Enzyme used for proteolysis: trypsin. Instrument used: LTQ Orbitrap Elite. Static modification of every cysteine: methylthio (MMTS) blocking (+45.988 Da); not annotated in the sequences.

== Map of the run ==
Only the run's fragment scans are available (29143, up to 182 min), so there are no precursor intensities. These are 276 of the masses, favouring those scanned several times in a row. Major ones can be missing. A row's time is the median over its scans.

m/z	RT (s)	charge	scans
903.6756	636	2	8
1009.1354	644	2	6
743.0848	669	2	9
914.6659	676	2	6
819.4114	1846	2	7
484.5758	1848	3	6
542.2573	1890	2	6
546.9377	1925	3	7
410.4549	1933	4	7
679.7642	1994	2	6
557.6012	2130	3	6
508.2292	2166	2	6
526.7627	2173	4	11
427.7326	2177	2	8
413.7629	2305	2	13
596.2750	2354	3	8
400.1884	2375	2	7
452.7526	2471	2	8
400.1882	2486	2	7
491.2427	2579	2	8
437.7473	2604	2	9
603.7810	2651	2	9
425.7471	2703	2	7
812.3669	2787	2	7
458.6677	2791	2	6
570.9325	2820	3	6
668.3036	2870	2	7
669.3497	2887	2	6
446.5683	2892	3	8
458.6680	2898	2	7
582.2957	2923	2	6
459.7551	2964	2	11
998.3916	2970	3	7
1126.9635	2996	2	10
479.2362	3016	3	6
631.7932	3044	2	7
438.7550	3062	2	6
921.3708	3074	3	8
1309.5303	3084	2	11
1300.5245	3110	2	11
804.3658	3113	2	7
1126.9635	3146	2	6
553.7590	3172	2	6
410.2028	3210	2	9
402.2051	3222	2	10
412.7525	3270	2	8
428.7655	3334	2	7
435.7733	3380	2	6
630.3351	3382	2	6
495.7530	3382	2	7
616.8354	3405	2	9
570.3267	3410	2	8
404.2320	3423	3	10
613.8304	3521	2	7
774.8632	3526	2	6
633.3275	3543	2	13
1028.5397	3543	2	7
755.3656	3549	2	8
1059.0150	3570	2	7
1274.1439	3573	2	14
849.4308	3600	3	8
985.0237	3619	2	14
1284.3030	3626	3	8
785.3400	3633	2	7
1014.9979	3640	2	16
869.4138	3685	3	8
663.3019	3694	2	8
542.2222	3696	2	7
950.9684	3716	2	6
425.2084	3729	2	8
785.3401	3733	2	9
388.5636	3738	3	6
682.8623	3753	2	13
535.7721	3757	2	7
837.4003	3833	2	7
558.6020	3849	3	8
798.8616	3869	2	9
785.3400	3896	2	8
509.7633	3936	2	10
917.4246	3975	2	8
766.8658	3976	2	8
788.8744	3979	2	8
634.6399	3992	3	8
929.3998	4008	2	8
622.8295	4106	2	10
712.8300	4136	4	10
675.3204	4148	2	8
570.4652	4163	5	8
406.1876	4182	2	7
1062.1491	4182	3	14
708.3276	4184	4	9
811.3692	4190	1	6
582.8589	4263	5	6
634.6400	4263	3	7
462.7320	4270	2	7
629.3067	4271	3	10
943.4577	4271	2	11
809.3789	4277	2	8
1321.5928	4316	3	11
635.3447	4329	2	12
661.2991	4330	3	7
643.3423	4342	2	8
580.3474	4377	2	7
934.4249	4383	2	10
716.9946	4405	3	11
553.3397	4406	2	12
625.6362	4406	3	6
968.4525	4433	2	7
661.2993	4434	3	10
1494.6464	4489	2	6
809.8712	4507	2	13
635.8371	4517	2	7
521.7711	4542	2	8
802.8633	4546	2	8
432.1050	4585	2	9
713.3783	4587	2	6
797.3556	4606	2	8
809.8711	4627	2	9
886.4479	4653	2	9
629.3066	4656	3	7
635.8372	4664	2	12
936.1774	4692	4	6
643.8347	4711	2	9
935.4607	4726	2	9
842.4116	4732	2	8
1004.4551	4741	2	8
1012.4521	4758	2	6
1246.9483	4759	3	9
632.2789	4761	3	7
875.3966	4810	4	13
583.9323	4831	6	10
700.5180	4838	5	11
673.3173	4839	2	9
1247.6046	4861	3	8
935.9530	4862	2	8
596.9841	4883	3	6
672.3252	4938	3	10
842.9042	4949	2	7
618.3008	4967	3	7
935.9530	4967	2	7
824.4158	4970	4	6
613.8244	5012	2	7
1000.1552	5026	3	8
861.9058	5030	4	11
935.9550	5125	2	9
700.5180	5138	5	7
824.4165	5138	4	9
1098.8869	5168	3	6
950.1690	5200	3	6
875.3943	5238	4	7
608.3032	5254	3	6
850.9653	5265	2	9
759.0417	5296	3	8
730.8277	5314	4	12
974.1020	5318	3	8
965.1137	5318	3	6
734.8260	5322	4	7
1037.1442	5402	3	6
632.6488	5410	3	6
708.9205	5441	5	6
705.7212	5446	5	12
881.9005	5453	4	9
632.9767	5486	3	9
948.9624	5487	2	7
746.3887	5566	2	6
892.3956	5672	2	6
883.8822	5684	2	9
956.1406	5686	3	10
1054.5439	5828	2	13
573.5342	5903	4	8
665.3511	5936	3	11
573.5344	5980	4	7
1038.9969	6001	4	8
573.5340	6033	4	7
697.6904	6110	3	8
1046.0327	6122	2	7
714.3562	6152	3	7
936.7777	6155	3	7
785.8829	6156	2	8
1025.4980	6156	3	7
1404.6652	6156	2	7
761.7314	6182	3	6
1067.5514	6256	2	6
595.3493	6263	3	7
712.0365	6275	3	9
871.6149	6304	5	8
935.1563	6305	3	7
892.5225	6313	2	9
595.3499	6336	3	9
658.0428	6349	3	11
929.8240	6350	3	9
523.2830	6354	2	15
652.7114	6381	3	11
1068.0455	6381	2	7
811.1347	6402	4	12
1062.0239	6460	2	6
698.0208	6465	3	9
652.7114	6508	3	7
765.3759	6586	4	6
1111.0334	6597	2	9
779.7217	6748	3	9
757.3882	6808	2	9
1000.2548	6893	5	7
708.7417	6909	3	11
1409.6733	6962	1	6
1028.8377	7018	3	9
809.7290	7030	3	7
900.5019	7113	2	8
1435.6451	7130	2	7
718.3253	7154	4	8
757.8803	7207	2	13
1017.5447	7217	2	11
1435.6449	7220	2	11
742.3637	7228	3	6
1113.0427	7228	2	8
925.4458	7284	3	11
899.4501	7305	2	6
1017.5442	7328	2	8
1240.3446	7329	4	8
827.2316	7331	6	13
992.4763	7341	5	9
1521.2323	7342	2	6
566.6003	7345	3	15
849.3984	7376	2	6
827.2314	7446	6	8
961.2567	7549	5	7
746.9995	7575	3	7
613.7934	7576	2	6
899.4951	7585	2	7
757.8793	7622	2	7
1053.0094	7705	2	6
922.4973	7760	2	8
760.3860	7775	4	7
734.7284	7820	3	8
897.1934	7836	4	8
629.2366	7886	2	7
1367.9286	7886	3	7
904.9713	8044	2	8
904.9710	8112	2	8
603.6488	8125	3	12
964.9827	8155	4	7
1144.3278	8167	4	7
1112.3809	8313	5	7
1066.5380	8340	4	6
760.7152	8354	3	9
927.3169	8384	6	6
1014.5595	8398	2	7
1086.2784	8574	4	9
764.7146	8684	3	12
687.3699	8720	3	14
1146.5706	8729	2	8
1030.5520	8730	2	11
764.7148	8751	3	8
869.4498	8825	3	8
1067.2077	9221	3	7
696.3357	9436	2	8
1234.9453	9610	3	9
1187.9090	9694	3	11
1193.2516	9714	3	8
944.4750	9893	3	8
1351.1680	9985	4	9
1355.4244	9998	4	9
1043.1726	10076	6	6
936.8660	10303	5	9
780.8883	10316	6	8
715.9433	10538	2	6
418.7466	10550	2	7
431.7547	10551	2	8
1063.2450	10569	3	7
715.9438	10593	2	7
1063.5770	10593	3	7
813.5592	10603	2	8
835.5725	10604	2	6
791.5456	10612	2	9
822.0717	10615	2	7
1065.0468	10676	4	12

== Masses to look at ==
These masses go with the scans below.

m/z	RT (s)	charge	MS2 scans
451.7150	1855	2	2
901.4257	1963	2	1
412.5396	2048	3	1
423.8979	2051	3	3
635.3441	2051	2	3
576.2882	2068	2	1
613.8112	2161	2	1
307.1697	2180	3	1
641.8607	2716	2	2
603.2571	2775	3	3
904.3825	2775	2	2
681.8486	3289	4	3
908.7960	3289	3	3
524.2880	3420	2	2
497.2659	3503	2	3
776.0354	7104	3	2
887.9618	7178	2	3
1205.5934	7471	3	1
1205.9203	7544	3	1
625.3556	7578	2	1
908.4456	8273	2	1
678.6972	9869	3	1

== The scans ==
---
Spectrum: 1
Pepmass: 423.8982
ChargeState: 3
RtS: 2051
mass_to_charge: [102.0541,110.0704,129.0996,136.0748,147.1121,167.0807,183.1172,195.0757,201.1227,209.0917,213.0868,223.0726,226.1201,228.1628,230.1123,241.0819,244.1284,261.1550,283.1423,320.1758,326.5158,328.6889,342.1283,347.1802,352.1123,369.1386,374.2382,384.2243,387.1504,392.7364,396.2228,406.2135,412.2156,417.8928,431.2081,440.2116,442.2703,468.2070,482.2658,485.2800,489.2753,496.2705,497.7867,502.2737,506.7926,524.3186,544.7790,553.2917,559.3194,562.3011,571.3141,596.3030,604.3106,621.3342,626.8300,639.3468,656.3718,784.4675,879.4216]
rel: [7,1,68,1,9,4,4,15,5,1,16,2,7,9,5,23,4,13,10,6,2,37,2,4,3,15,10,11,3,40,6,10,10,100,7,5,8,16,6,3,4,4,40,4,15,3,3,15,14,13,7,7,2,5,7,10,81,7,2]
Matched peaks:
417.8928  precursor-H2O^3+
656.3718  y6
392.7364  y7^2+
497.7867  y9-H2O^2+
328.6889  y6^2+
241.0819  b2-NH3
468.2070  b4-H2O
369.1386  b3-H2O
506.7926  y9^2+
559.3194  y5
261.1550  y2
384.2243  y7-NH3^2+
639.3468  y6-NH3
283.1423  int. PGQ
374.2382  y3
147.1121  y1
442.2703  y8^2+
784.4675  y7
571.3141  y10^2+
596.3030  b5-H2O
102.0541  imm(E)
396.2228  int. PGQI
320.1758  y6-NH3^2+
440.2116  b8-NH3^2+
230.1123  a2
244.1284  y2-NH3
347.1802  b6-H2O^2+
387.1504  b3
879.4216  b8-NH3
Possible sequences:
* QEEVKPGQINK 99%

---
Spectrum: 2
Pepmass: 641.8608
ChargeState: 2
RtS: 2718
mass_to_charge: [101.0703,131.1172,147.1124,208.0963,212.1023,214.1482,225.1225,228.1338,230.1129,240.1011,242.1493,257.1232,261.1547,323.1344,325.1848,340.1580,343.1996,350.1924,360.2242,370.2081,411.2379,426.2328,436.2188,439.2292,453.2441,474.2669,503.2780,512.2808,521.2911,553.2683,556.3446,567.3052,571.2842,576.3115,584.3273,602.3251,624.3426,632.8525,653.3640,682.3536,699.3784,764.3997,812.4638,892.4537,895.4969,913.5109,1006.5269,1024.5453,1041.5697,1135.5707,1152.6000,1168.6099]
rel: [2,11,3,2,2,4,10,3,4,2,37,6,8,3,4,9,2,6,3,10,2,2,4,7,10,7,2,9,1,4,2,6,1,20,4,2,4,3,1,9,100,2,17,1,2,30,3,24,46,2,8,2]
Matched peaks:
699.3784  y6
1041.5697  y9
242.1493  b2
913.5109  y8
1024.5453  y9-NH3
576.3115  y10-H2O^2+
812.4638  y7
453.2441  b4-H2O
225.1225  b2-NH3
370.2081  b3
512.2808  y9-H2O^2+
682.3536  y6-NH3
1152.6000  y10-NH3
261.1547  y2
439.2292  int. PQNV
474.2669  y4
350.1924  y6^2+
257.1232  int. QQ
230.1129  int. QT
147.1124  y1
632.8525  precursor-H2O^2+
360.2242  y3
602.3251  y5
212.1023  int. QT-H2O
101.0703  imm(Q)
343.1996  y3-NH3
895.4969  y8-H2O
521.2911  y9^2+
Possible sequences:
* IQQTLPQNVNK 99%

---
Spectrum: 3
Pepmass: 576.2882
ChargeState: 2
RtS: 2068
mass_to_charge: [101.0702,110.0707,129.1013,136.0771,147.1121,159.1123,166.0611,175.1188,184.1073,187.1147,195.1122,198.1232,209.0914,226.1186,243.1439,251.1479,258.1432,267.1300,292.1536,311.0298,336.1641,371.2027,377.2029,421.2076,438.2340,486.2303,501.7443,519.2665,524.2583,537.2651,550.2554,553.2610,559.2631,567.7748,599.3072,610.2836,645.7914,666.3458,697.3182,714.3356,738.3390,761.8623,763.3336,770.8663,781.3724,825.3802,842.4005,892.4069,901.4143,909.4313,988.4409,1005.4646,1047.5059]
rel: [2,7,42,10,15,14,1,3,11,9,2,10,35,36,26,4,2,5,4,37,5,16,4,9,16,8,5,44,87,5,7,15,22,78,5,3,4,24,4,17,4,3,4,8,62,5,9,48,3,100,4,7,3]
Matched peaks:
909.4313  y7
567.7748  precursor-NH3^2+
781.3724  y6
892.4069  y7-NH3
519.2665  y8^2+
129.1013  y1-H2O
226.1186  b2-NH3
243.1439  b2
666.3458  y5
714.3356  b6
438.2340  y3
371.2027  b3
147.1121  y1
553.2610  y4
136.0771  imm(Y)
421.2076  y3-NH3
842.4005  b7
486.2303  b4
1005.4646  b8
825.3802  b7-NH3
697.3182  b6-NH3
988.4409  b8-NH3
101.0702  imm(Q)
Possible sequences:
* NKQDLDQYK 99%

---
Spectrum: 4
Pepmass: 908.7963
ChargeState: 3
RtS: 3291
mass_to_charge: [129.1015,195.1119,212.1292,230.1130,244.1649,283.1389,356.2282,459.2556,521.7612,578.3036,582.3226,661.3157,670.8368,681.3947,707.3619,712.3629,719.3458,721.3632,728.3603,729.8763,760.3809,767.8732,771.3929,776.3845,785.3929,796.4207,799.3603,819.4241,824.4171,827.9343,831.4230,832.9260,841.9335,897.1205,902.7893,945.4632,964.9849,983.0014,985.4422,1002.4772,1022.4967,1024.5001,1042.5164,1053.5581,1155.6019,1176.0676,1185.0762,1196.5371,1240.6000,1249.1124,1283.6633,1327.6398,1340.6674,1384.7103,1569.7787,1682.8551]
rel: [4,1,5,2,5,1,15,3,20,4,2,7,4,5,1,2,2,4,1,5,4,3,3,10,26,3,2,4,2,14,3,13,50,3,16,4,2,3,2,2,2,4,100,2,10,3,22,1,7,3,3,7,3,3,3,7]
Matched peaks:
1042.5164  y10
841.9335  b15^2+
785.3929  b14^2+
1185.0762  y22^2+
521.7612  y10^2+
902.7893  precursor-H2O^3+
356.2282  b3
832.9260  b15-H2O^2+
776.3845  b14-H2O^2+
1155.6019  y11
1240.6000  y23-NH3^2+
1682.8551  b15
661.3157  y6
244.1649  y2
681.3947  b6
1024.5001  y10-H2O
721.3632  b13^2+
945.4632  y9
760.3809  y7
129.1015  y1-H2O
578.3036  y11^2+
670.8368  b12^2+
1176.0676  y22-H2O^2+
1384.7103  y13
1249.1124  y23^2+
459.2556  y4
983.0014  b18^2+
831.4230  y8
796.4207  b7
1283.6633  y12
1569.7787  b14
1340.6674  b12
1053.5581  b9
712.3629  b13-H2O^2+
1022.4967  y19^2+
230.1130  int. TQ
964.9849  y18^2+
582.3226  b5
283.1389  int. PNA
Possible sequences:
* KVQPEVDKETGETQIPNAVSDNTPK 99%

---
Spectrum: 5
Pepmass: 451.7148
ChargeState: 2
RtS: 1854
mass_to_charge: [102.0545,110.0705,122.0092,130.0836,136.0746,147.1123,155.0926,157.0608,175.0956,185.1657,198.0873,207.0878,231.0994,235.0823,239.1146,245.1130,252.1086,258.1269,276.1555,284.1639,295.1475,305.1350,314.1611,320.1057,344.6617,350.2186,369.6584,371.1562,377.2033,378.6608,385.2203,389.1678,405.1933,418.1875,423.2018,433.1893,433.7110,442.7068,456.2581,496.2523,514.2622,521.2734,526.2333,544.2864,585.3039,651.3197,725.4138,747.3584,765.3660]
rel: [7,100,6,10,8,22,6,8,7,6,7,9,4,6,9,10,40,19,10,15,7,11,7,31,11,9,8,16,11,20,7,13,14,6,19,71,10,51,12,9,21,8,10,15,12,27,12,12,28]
Matched peaks:
110.0705  imm(H)
442.7068  precursor-H2O^2+
252.1086  b2
765.3660  y6
651.3197  y5
147.1123  y1
514.2622  y4
378.6608  b6^2+
371.1562  b3-H2O
389.1678  b3
747.3584  y6-H2O
305.1350  b5-H2O^2+
377.2033  y3
526.2333  b4
276.1555  y2
239.1146  int. HT
496.2523  y4-H2O
369.6584  b6-H2O^2+
102.0545  imm(E)
235.0823  b2-NH3
231.0994  int. TE
Possible sequences:
* HNHHTEK 99%

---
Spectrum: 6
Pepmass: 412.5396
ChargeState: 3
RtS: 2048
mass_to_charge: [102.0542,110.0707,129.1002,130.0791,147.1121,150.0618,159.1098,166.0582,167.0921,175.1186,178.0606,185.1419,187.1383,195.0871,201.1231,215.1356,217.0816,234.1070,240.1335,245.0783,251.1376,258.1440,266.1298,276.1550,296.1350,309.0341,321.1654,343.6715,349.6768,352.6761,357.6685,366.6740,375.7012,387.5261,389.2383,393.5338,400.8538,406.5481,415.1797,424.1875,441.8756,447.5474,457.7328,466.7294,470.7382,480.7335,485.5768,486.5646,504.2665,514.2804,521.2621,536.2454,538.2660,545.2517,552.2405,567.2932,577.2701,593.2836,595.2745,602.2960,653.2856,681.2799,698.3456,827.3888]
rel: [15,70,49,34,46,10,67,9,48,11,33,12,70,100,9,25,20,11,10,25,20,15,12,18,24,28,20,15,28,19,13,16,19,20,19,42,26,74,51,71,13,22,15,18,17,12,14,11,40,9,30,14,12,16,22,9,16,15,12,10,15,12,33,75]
Matched peaks:
195.0871  b2
827.3888  y7
424.1875  b8^2+
110.0707  imm(H)
415.1797  b8-H2O^2+
167.0921  a2
147.1121  y1
393.5338  y10^3+
504.2665  y4
698.3456  y6
521.2621  y9^2+
349.6768  y6^2+
296.1350  b3
321.1654  y5^2+
389.2383  y3
276.1550  y2
470.7382  y8^2+
366.6740  b7^2+
545.2517  b10^2+
577.2701  b6-H2O
258.1440  y2-H2O
102.0542  imm(E)
536.2454  b10-H2O^2+
357.6685  b7-H2O^2+
480.7335  b9^2+
538.2660  b5
Possible sequences:
* GHTIEGHDIEK 99%

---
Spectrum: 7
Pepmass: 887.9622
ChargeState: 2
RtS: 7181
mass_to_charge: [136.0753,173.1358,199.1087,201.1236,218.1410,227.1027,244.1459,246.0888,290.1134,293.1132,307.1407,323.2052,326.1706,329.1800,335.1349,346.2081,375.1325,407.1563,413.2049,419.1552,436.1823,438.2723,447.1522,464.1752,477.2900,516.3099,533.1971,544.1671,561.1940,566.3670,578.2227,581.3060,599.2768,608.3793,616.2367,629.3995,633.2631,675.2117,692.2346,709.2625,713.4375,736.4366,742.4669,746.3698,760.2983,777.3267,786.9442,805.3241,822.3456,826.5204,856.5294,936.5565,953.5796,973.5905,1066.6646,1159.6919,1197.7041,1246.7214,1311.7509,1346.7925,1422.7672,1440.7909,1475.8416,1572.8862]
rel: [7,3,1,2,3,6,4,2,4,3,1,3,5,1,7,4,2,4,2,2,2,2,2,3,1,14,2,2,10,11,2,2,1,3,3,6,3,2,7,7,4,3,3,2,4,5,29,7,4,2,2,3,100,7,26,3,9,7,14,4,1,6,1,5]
Matched peaks:
953.5796  y9
1066.6646  y10
1311.7509  y12
516.3099  y5
561.1940  b5-NH3
1197.7041  y11
805.3241  b7-NH3
335.1349  b3
709.2625  b6
692.2346  b6-NH3
136.0753  imm(Y)
1440.7909  y13
629.3995  y6
346.2081  y3
407.1563  int. NYE
822.3456  b7
293.1132  int. YE
936.5565  y9-NH3
464.1752  b4
608.3793  int. PNLLGL
447.1522  b4-NH3
856.5294  y8
578.2227  b5
375.1325  int. ENM
438.2723  int. LPNL
246.0888  int. NM
436.1823  a4
201.1236  y2-NH3
329.1800  y3-NH3
307.1407  a3
1422.7672  y13-H2O
477.2900  y9^2+
Possible sequences:
* GNYENMLPNLLGLQAK 50%
* GNYENMLPNLLGIQAK 50%

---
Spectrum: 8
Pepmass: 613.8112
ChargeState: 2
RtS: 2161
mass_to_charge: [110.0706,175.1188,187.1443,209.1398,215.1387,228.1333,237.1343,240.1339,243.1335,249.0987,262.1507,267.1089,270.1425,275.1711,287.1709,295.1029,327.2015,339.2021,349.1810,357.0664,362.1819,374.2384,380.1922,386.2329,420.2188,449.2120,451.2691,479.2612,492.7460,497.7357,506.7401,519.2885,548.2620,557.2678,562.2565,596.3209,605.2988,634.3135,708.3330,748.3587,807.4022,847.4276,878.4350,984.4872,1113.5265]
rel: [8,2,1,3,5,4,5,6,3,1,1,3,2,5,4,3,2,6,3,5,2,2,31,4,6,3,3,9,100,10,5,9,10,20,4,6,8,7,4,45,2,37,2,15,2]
Matched peaks:
492.7460  y9^2+
748.3587  y7
847.4276  y8
380.1922  b3
557.2678  y10^2+
984.4872  y9
548.2620  y10-H2O^2+
479.2612  b4
519.2885  y5
110.0706  imm(H)
605.2988  precursor-NH3^2+
634.3135  y6
420.2188  y4
237.1343  int. HV
215.1387  a2
708.3330  b6
267.1089  int. EH
209.1398  int. HV-CO
243.1335  b2
451.2691  a4
349.1810  y3
175.1188  y1
362.1819  b3-H2O
878.4350  b8
807.4022  b7
1113.5265  y10
249.0987  int. EH-H2O
262.1507  y2
Possible sequences:
* IEHVNDVASSR 99%

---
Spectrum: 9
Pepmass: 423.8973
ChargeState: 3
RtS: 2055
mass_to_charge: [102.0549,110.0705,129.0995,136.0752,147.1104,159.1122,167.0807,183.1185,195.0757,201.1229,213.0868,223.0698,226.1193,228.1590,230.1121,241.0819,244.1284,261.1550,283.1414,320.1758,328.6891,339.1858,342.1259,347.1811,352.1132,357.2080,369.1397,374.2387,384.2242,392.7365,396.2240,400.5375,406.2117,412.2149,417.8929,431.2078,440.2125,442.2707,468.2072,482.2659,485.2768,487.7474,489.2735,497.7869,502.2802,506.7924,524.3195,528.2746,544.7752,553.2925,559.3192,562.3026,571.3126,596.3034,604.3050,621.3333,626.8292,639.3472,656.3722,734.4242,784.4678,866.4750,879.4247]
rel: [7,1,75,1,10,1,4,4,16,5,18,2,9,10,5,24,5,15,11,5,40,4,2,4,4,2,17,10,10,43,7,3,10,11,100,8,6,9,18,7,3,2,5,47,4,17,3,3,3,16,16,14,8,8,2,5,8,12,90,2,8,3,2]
Same precursor as scan 1 and at about the same time. Recurring here: that scan's y5, y6, y6^2+, y7, y7^2+, y8^2+, y9^2+ and y10^2+.
Matched peaks:
417.8929  precursor-H2O^3+
656.3722  y6
497.7869  y9-H2O^2+
392.7365  y7^2+
328.6891  y6^2+
241.0819  b2-NH3
468.2072  b4-H2O
506.7924  y9^2+
369.1397  b3-H2O
559.3192  y5
261.1550  y2
562.3026  y10-H2O^2+
639.3472  y6-NH3
283.1414  int. PGQ
147.1104  y1
374.2387  y3
384.2242  y7-NH3^2+
442.2707  y8^2+
784.4678  y7
571.3126  y10^2+
596.3034  b5-H2O
102.0549  imm(E)
396.2240  int. PGQI
440.2125  b8-NH3^2+
320.1758  y6-NH3^2+
230.1121  a2
244.1284  y2-NH3
347.1811  b6-H2O^2+
879.4247  b8-NH3
Possible sequences:
* QEEVKPGQINK 99%

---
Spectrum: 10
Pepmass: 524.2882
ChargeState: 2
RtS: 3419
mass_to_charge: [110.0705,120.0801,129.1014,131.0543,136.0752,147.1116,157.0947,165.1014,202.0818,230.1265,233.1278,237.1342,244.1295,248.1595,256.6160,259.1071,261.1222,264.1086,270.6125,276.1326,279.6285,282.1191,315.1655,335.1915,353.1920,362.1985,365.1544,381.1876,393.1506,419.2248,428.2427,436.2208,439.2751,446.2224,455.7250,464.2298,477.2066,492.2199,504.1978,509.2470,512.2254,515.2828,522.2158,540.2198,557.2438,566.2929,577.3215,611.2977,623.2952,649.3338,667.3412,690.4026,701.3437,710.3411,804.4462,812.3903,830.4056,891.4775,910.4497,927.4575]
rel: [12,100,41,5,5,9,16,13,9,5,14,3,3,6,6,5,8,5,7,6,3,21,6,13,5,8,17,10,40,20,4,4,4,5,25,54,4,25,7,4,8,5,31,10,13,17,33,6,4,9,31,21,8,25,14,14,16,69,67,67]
Matched peaks:
891.4775  y8
464.2298  y4
129.1014  a2
577.3215  y5
690.4026  y6
157.0947  b2
804.4462  y7
335.1915  y3
147.1116  y1
248.1595  y2
315.1655  int. SNL
446.2224  y4-H2O
515.2828  precursor-H2O^2+
244.1295  b3
Possible sequences:
* GVSNLIESTK 99%

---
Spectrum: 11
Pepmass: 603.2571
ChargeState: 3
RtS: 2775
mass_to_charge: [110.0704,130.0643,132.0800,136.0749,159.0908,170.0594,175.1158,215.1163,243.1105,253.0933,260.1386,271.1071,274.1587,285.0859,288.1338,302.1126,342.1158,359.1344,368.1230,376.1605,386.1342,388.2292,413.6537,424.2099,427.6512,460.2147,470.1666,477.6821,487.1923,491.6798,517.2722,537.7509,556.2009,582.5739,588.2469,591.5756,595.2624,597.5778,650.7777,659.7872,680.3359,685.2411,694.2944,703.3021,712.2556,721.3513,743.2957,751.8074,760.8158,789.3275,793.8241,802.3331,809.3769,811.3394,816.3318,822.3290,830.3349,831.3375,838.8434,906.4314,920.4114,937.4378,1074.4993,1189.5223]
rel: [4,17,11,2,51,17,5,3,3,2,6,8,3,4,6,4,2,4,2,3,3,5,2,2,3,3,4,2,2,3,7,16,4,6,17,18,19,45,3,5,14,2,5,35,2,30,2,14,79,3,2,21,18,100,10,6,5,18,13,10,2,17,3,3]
Matched peaks:
811.3394  y13^2+
760.8158  y12^2+
159.0908  imm(W)
597.5778  precursor-NH3^3+
703.3021  y11^2+
802.3331  y13-H2O^2+
595.2624  y9^2+
809.3769  y6
937.4378  y7
537.7509  y8^2+
751.8074  y12-H2O^2+
680.3359  y5
517.2722  y4
260.1386  a2
288.1338  b2
659.7872  y10^2+
388.2292  y3
694.2944  y11-H2O^2+
556.2009  b9-NH3^2+
110.0704  imm(H)
650.7777  y10-H2O^2+
1074.4993  y8
460.2147  y7-H2O^2+
1189.5223  y9
491.6798  b8-NH3^2+
253.0933  int. DH
136.0749  imm(Y)
920.4114  y7-NH3
Possible sequences:
* WTDSEDHQEYENVR 99%

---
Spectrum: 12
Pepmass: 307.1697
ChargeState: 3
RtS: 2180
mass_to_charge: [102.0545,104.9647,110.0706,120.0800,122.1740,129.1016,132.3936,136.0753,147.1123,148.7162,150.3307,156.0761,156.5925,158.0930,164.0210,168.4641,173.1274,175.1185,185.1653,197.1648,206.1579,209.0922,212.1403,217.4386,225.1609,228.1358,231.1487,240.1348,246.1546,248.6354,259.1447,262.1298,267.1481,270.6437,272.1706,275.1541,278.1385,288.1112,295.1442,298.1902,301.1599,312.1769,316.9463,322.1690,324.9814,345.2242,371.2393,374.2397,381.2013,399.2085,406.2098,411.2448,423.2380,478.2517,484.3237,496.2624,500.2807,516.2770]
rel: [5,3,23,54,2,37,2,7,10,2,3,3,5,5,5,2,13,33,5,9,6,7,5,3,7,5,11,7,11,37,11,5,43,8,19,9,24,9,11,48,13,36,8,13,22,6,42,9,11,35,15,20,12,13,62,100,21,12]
Matched peaks:
496.2624  y4
120.0800  imm(F)
267.1481  int. FF-CO
248.6354  y4^2+
312.1769  y2
399.2085  y3
175.1185  y1
110.0706  imm(H)
406.2098  b3-NH3
301.1599  precursor-NH3^3+
478.2517  y4-H2O
322.1690  y5^2+
423.2380  b3
295.1442  int. FF
381.2013  y3-H2O
259.1447  b2-NH3
156.5925  y2^2+
158.0930  y1-NH3
Possible sequences:
* KFFPSHR via the M+1 peak 99%

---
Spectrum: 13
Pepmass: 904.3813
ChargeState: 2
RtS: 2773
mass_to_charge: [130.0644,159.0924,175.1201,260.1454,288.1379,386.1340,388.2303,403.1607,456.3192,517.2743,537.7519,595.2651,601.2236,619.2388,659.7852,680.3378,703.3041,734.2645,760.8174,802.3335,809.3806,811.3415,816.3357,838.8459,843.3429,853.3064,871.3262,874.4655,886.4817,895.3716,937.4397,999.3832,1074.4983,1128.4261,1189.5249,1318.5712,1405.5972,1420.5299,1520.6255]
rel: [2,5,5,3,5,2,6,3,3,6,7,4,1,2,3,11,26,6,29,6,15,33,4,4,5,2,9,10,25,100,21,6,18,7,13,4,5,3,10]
The same neutral mass as scan 11, in a different charge state and at about the same time. Shared peaks include that scan's y8, y8^2+, y9, y9^2+, y10^2+, y11^2+, y12^2+ and y13^2+.
Matched peaks:
895.3716  precursor-H2O^2+
811.3415  y13^2+
760.8174  y12^2+
703.3041  y11^2+
937.4397  y7
1074.4983  y8
809.3806  y6
1189.5249  y9
680.3378  y5
1520.6255  y12
871.3262  b7
537.7519  y8^2+
1128.4261  b9
388.2303  y3
999.3832  b8
802.3335  y13-H2O^2+
517.2743  y4
734.2645  b6
175.1201  y1
159.0924  imm(W)
1405.5972  y11
288.1379  b2
1318.5712  y10
595.2651  y9^2+
1420.5299  b11
659.7852  y10^2+
403.1607  b3
619.2388  b5
853.3064  b7-H2O
601.2236  b5-H2O
Possible sequences:
* WTDSEDHQEYENVR 99%

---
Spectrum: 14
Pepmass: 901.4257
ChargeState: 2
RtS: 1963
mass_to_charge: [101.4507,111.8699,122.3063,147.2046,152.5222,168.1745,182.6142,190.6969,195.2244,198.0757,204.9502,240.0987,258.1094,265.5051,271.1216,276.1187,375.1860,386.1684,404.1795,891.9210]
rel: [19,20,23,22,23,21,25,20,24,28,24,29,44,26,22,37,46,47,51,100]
Matched peaks:
891.9210  precursor-H2O^2+
404.1795  y3
386.1684  y3-H2O
258.1094  b2
276.1187  y2
240.0987  b2-H2O
Possible sequences:
* EQERREAELQQQQE via the M+1 peak 50%
* anything else 50%

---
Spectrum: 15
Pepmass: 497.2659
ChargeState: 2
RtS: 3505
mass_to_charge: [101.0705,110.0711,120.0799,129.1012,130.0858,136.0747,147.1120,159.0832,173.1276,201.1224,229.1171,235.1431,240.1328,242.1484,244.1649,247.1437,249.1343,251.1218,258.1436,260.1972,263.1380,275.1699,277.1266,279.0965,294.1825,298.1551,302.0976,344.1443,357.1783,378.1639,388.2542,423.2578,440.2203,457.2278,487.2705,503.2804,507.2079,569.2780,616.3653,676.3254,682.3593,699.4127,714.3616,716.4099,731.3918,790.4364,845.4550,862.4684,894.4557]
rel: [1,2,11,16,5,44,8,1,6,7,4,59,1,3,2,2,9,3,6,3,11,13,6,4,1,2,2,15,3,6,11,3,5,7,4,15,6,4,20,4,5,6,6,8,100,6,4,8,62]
Matched peaks:
731.3918  y6
894.4557  y7
235.1431  a2
136.0747  imm(Y)
616.3653  y5
129.1012  y1-H2O
344.1443  int. DID
503.2804  y4
275.1699  y2
388.2542  y3
263.1380  b2
147.1120  y1
457.2278  int. DIDL
201.1224  int. DI-CO
258.1436  y2-NH3
507.2079  int. YDID
714.3616  y6-NH3
378.1639  b3
130.0858  y1-NH3
229.1171  int. DI
279.0965  int. YD
357.1783  int. DLQ
242.1484  int. LQ
101.0705  imm(Q)
Possible sequences:
* VYDIDLQK 99%

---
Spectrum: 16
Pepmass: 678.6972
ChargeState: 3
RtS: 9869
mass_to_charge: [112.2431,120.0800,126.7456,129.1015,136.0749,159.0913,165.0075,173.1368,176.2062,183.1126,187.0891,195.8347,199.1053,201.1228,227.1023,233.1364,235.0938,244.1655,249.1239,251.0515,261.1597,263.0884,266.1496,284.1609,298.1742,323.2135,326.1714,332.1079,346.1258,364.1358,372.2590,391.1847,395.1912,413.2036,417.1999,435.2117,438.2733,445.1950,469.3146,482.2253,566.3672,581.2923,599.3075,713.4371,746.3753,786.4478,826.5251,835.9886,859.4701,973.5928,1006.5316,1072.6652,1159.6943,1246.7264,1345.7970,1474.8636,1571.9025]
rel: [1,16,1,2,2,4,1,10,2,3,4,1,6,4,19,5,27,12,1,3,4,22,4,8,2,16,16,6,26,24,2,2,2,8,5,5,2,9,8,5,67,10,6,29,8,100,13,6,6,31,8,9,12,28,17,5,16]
Matched peaks: no assignments
Possible sequences: not identified

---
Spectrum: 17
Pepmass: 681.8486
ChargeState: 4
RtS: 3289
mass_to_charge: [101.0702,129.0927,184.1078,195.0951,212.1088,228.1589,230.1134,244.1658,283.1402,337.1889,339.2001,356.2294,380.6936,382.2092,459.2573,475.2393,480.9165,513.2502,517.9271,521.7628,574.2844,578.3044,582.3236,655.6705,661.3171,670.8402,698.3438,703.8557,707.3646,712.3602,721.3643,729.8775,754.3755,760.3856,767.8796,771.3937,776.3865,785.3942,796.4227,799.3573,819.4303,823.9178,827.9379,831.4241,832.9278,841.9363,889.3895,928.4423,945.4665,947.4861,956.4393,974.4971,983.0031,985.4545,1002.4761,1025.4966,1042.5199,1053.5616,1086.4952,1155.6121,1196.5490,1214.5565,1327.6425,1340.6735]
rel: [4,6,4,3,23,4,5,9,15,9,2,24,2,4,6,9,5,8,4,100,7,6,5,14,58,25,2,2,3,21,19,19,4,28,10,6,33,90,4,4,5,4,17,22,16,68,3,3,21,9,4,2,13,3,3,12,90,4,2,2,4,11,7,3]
The same neutral mass as scan 4, at another charge and at about the same time. Shared peaks include scan 4's y6, y7, y8, y9, y10, y10^2+, y11 and y11^2+.
Matched peaks:
521.7628  y10^2+
785.3942  b14^2+
1042.5199  y10
841.9363  b15^2+
661.3171  y6
776.3865  b14-H2O^2+
760.3856  y7
670.8402  b12^2+
356.2294  b3
831.4241  y8
945.4665  y9
712.3602  b13-H2O^2+
721.3643  b13^2+
832.9278  b15-H2O^2+
283.1402  int. PNA
655.6705  b18^3+
983.0031  b18^2+
1025.4966  y10-NH3
947.4861  b17^2+
244.1658  y2
513.2502  y10-NH3^2+
574.2844  y5
578.3044  y11^2+
459.2573  y4
230.1134  int. TQ
582.3236  b5
796.4227  b7
101.0702  imm(Q)
382.2092  int. PNAV
1053.5616  b9
928.4423  y9-NH3
1340.6735  b12
974.4971  b18-NH3^2+
380.6936  y7^2+
339.2001  b3-NH3
1155.6121  y11
Possible sequences:
* KVQPEVDKETGETQIPNAVSDNTPK 99%

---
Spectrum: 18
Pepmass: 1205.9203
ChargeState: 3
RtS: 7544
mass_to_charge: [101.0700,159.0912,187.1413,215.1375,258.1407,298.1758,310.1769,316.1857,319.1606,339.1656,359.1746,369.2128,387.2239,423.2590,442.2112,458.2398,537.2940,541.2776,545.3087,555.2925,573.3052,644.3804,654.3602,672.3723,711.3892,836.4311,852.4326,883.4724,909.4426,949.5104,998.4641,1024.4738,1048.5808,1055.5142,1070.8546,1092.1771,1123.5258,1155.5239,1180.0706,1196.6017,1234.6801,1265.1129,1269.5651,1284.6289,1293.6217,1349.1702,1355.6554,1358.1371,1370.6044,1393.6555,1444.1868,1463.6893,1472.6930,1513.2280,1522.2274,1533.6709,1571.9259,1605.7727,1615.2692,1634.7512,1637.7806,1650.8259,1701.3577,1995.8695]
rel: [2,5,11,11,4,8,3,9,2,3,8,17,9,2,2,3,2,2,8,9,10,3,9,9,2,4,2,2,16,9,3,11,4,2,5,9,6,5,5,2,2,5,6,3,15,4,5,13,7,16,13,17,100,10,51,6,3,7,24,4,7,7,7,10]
Matched peaks:
1472.6930  y28^2+
1522.2274  y29^2+
1615.2692  y30^2+
1463.6893  y28-H2O^2+
369.2128  b4-H2O
909.4426  y9
1393.6555  y26^2+
1293.6217  y24^2+
1444.1868  y27^2+
1358.1371  y25^2+
1024.4738  y10
187.1413  a2
215.1375  b2
1995.8695  y18
573.3052  b5
1513.2280  y29-H2O^2+
387.2239  b4
672.3723  b6
654.3602  b6-H2O
555.2925  b5-H2O
316.1857  b3
298.1758  b3-H2O
359.1746  int. TAW
545.3087  a5
1370.6044  y13
1269.5651  y12
1123.5258  y20^2+
1533.6709  y14
159.0912  imm(W)
1155.5239  y11
1265.1129  y23^2+
1180.0706  y21^2+
310.1769  y2
1284.6289  y24-H2O^2+
458.2398  int. TAWV
644.3804  a6
883.4724  b9-H2O
852.4326  y8
711.3892  b7-H2O
423.2590  y3
Possible sequences:
* TLTAWVGTAEGGIIHLPTYTYTNMN(deam)GGGNSNLYK 99%

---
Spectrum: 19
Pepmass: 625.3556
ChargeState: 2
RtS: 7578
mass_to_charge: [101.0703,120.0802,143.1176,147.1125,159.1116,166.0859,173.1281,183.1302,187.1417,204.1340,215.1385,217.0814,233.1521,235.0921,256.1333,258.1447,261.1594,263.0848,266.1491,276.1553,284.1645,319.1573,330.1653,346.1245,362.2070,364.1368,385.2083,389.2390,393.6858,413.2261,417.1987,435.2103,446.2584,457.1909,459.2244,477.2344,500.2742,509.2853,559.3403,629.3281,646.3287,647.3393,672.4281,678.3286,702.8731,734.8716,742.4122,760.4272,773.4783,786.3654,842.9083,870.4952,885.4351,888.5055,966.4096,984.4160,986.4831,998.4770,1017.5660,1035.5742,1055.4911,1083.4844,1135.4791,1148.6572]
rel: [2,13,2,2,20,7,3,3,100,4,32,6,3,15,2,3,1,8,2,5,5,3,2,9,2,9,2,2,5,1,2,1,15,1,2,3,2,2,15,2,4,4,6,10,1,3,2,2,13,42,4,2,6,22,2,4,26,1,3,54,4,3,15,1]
Matched peaks:
187.1417  a2
1035.5742  y9
215.1385  b2
888.5055  y8
446.2584  y4
559.3403  y5
773.4783  y7
120.0802  imm(F)
217.0814  int. DT
672.4281  y6
276.1553  y2
477.2344  b4
1017.5660  y9-H2O
258.1447  y2-H2O
389.2390  y3
509.2853  y9-H2O^2+
459.2244  b4-H2O
330.1653  int. DTI
147.1125  y1
870.4952  y8-H2O
362.2070  b3
261.1594  int. LF
1148.6572  y10
Possible sequences:
* TLFDTILGIEK 99%

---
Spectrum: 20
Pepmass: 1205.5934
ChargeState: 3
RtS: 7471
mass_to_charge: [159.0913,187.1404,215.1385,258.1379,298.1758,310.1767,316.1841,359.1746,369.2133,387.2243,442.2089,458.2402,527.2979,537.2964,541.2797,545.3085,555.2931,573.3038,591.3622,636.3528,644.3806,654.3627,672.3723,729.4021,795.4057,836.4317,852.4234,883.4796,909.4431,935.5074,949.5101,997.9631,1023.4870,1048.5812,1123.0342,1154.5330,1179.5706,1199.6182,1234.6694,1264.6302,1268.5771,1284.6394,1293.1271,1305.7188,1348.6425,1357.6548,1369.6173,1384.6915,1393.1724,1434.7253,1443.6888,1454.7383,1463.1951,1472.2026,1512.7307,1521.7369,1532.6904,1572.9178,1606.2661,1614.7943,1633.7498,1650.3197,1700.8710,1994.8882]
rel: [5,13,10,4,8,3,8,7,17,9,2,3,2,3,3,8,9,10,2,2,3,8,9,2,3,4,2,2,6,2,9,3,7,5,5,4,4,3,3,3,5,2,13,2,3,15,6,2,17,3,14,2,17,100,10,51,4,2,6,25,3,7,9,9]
Against scan 18, the neutral mass is about 0.98 Da lighter. The peaks in common include that scan's b2, b3, b4, b5, b6, y2, y8 and y9. Moved by the same mass: that scan's y10 to 1023.4870, y11 to 1154.5330, y12 to 1268.5771, y13 to 1369.6173, y14 to 1532.6904.
Matched peaks:
1472.2026  y28^2+
1521.7369  y29^2+
1614.7943  y30^2+
1463.1951  y28-H2O^2+
1393.1724  y26^2+
369.2133  b4-H2O
1357.6548  y25^2+
1443.6888  y27^2+
187.1404  a2
1293.1271  y24^2+
1512.7307  y29-H2O^2+
573.3038  b5
215.1385  b2
555.2931  b5-H2O
387.2243  b4
672.3723  b6
1994.8882  y18
545.3085  a5
654.3627  b6-H2O
316.1841  b3
298.1758  b3-H2O
1650.3197  y31^2+
359.1746  int. TAW
1023.4870  y10
909.4431  y9
1606.2661  y30-NH3^2+
1369.6173  y13
1123.0342  y20^2+
1268.5771  y12
159.0913  imm(W)
1154.5330  y11
1532.6904  y14
1179.5706  y21^2+
1633.7498  y15
997.9631  y18^2+
1264.6302  y23^2+
1348.6425  y25-H2O^2+
458.2402  int. TAWV
537.2964  y4
644.3806  a6
310.1767  y2
795.4057  y7
852.4234  y8
729.4021  b7
883.4796  b9-H2O
Possible sequences:
* TLTAWVGTAEGGIIHLPTYTYTNMNGGGNSNLYK 99%

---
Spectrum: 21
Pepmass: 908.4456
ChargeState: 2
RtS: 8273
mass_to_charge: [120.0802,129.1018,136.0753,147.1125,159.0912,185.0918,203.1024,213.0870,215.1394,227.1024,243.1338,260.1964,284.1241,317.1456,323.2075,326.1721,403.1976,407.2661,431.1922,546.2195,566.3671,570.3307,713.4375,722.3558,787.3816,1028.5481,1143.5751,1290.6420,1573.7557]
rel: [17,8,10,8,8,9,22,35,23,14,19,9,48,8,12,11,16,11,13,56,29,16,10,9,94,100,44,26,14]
Matched peaks:
1028.5481  y8
787.3816  y13^2+
546.2195  int. PDAFD
284.1241  int. PDA
1143.5751  y9
213.0870  int. PD
1290.6420  y10
215.1394  a2
243.1338  b2
120.0802  imm(F)
570.3307  y4
1573.7557  y13
227.1024  int. EP
431.1922  int. PDAF
407.2661  y3
136.0753  imm(Y)
185.0918  int. PD-CO
260.1964  y2
147.1125  y1
129.1018  y1-H2O
Possible sequences:
* LEPDAFDPDFVYFLK 99%

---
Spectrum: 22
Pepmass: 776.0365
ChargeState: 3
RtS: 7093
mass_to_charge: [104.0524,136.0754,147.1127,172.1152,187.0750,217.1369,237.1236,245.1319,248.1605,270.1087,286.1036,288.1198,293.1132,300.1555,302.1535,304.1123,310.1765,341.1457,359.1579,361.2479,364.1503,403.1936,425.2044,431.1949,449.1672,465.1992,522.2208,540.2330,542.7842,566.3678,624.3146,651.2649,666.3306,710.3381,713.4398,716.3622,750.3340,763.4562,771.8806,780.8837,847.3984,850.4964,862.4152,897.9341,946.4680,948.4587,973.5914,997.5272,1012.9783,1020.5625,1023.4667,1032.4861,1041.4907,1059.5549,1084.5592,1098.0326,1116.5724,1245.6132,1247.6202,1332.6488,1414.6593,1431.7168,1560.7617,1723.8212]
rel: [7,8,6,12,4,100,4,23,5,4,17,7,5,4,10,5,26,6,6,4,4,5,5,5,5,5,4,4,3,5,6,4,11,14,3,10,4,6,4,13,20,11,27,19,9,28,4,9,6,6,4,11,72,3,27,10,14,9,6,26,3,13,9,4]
Matched peaks:
217.1369  a2
1041.4907  y19^2+
948.4587  y17^2+
862.4152  y15^2+
1332.6488  y12
310.1765  y2
245.1319  b2
847.3984  y7
897.9341  y16^2+
1116.5724  y10
710.3381  y6
1431.7168  y13
780.8837  y14^2+
1032.4861  y19-H2O^2+
716.3622  y13^2+
302.1535  b3
1098.0326  y20^2+
1560.7617  y14
1245.6132  y11
946.4680  y8
136.0754  imm(Y)
288.1198  int. GET
104.0524  imm(M)
359.1579  int. GETA
1012.9783  y18^2+
147.1127  y1
425.2044  y3
293.1132  int. YE
431.1949  b4
465.1992  int. ETAY
1723.8212  y15
270.1087  int. GET-H2O
300.1555  int. IGE
364.1503  int. AYE
540.2330  y4
771.8806  y14-H2O^2+
522.2208  y4-H2O
1059.5549  y9
Possible sequences:
* MIGETAYEVSEGLVHGLDDYK 99%

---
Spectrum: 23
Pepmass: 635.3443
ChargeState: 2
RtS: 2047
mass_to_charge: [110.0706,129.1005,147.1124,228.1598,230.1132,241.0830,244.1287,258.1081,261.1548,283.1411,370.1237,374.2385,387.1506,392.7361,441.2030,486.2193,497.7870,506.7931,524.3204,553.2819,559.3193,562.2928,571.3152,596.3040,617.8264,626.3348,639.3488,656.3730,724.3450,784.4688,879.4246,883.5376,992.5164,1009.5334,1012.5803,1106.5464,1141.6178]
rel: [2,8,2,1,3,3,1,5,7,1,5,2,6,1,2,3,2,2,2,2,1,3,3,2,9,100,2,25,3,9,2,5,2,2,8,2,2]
The same neutral mass as scan 1, in a different charge state and at about the same time. Shared peaks include scan 1's y2, y3, y5, y6, y7, y7^2+, y9^2+ and y10^2+.
Matched peaks:
626.3348  precursor-H2O^2+
656.3730  y6
784.4688  y7
129.1005  y1-H2O
1012.5803  y9
261.1548  y2
387.1506  b3
370.1237  b3-NH3
258.1081  b2
883.5376  y8
241.0830  b2-NH3
230.1132  a2
486.2193  b4
571.3152  y10^2+
562.2928  b10^2+
506.7931  y9^2+
596.3040  b5-H2O
992.5164  b9-NH3
147.1124  y1
639.3488  y6-NH3
374.2385  y3
1106.5464  b10-NH3
553.2819  b10-H2O^2+
1009.5334  b9
1141.6178  y10
879.4246  b8-NH3
497.7870  y9-H2O^2+
244.1287  y2-NH3
392.7361  y7^2+
559.3193  y5
283.1411  int. PGQ
Possible sequences:
* QEEVKPGQINK 99%

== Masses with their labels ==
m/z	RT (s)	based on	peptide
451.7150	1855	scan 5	HNHHTEK
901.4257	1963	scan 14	EQERREAELQQQQE via the M+1 peak (uncertain)
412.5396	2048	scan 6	GHTIEGHDIEK
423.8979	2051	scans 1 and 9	QEEVKPGQINK
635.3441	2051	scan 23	QEEVKPGQINK
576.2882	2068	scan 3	NKQDLDQYK
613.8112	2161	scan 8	IEHVNDVASSR
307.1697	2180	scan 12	KFFPSHR via the M+1 peak
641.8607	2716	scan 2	IQQTLPQNVNK
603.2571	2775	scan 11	WTDSEDHQEYENVR
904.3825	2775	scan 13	WTDSEDHQEYENVR
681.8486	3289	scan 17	KVQPEVDKETGETQIPNAVSDNTPK
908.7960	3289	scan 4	KVQPEVDKETGETQIPNAVSDNTPK
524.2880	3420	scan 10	GVSNLIESTK
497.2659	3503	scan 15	VYDIDLQK
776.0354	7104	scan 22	MIGETAYEVSEGLVHGLDDYK
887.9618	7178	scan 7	GNYENMLPNLLGLQAK (I or L uncertain)
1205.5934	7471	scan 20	TLTAWVGTAEGGIIHLPTYTYTNMNGGGNSNLYK
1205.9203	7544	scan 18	TLTAWVGTAEGGIIHLPTYTYTNMN(deam)GGGNSNLYK
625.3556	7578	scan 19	TLFDTILGIEK
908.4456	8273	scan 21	LEPDAFDPDFVYFLK
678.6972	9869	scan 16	not assigned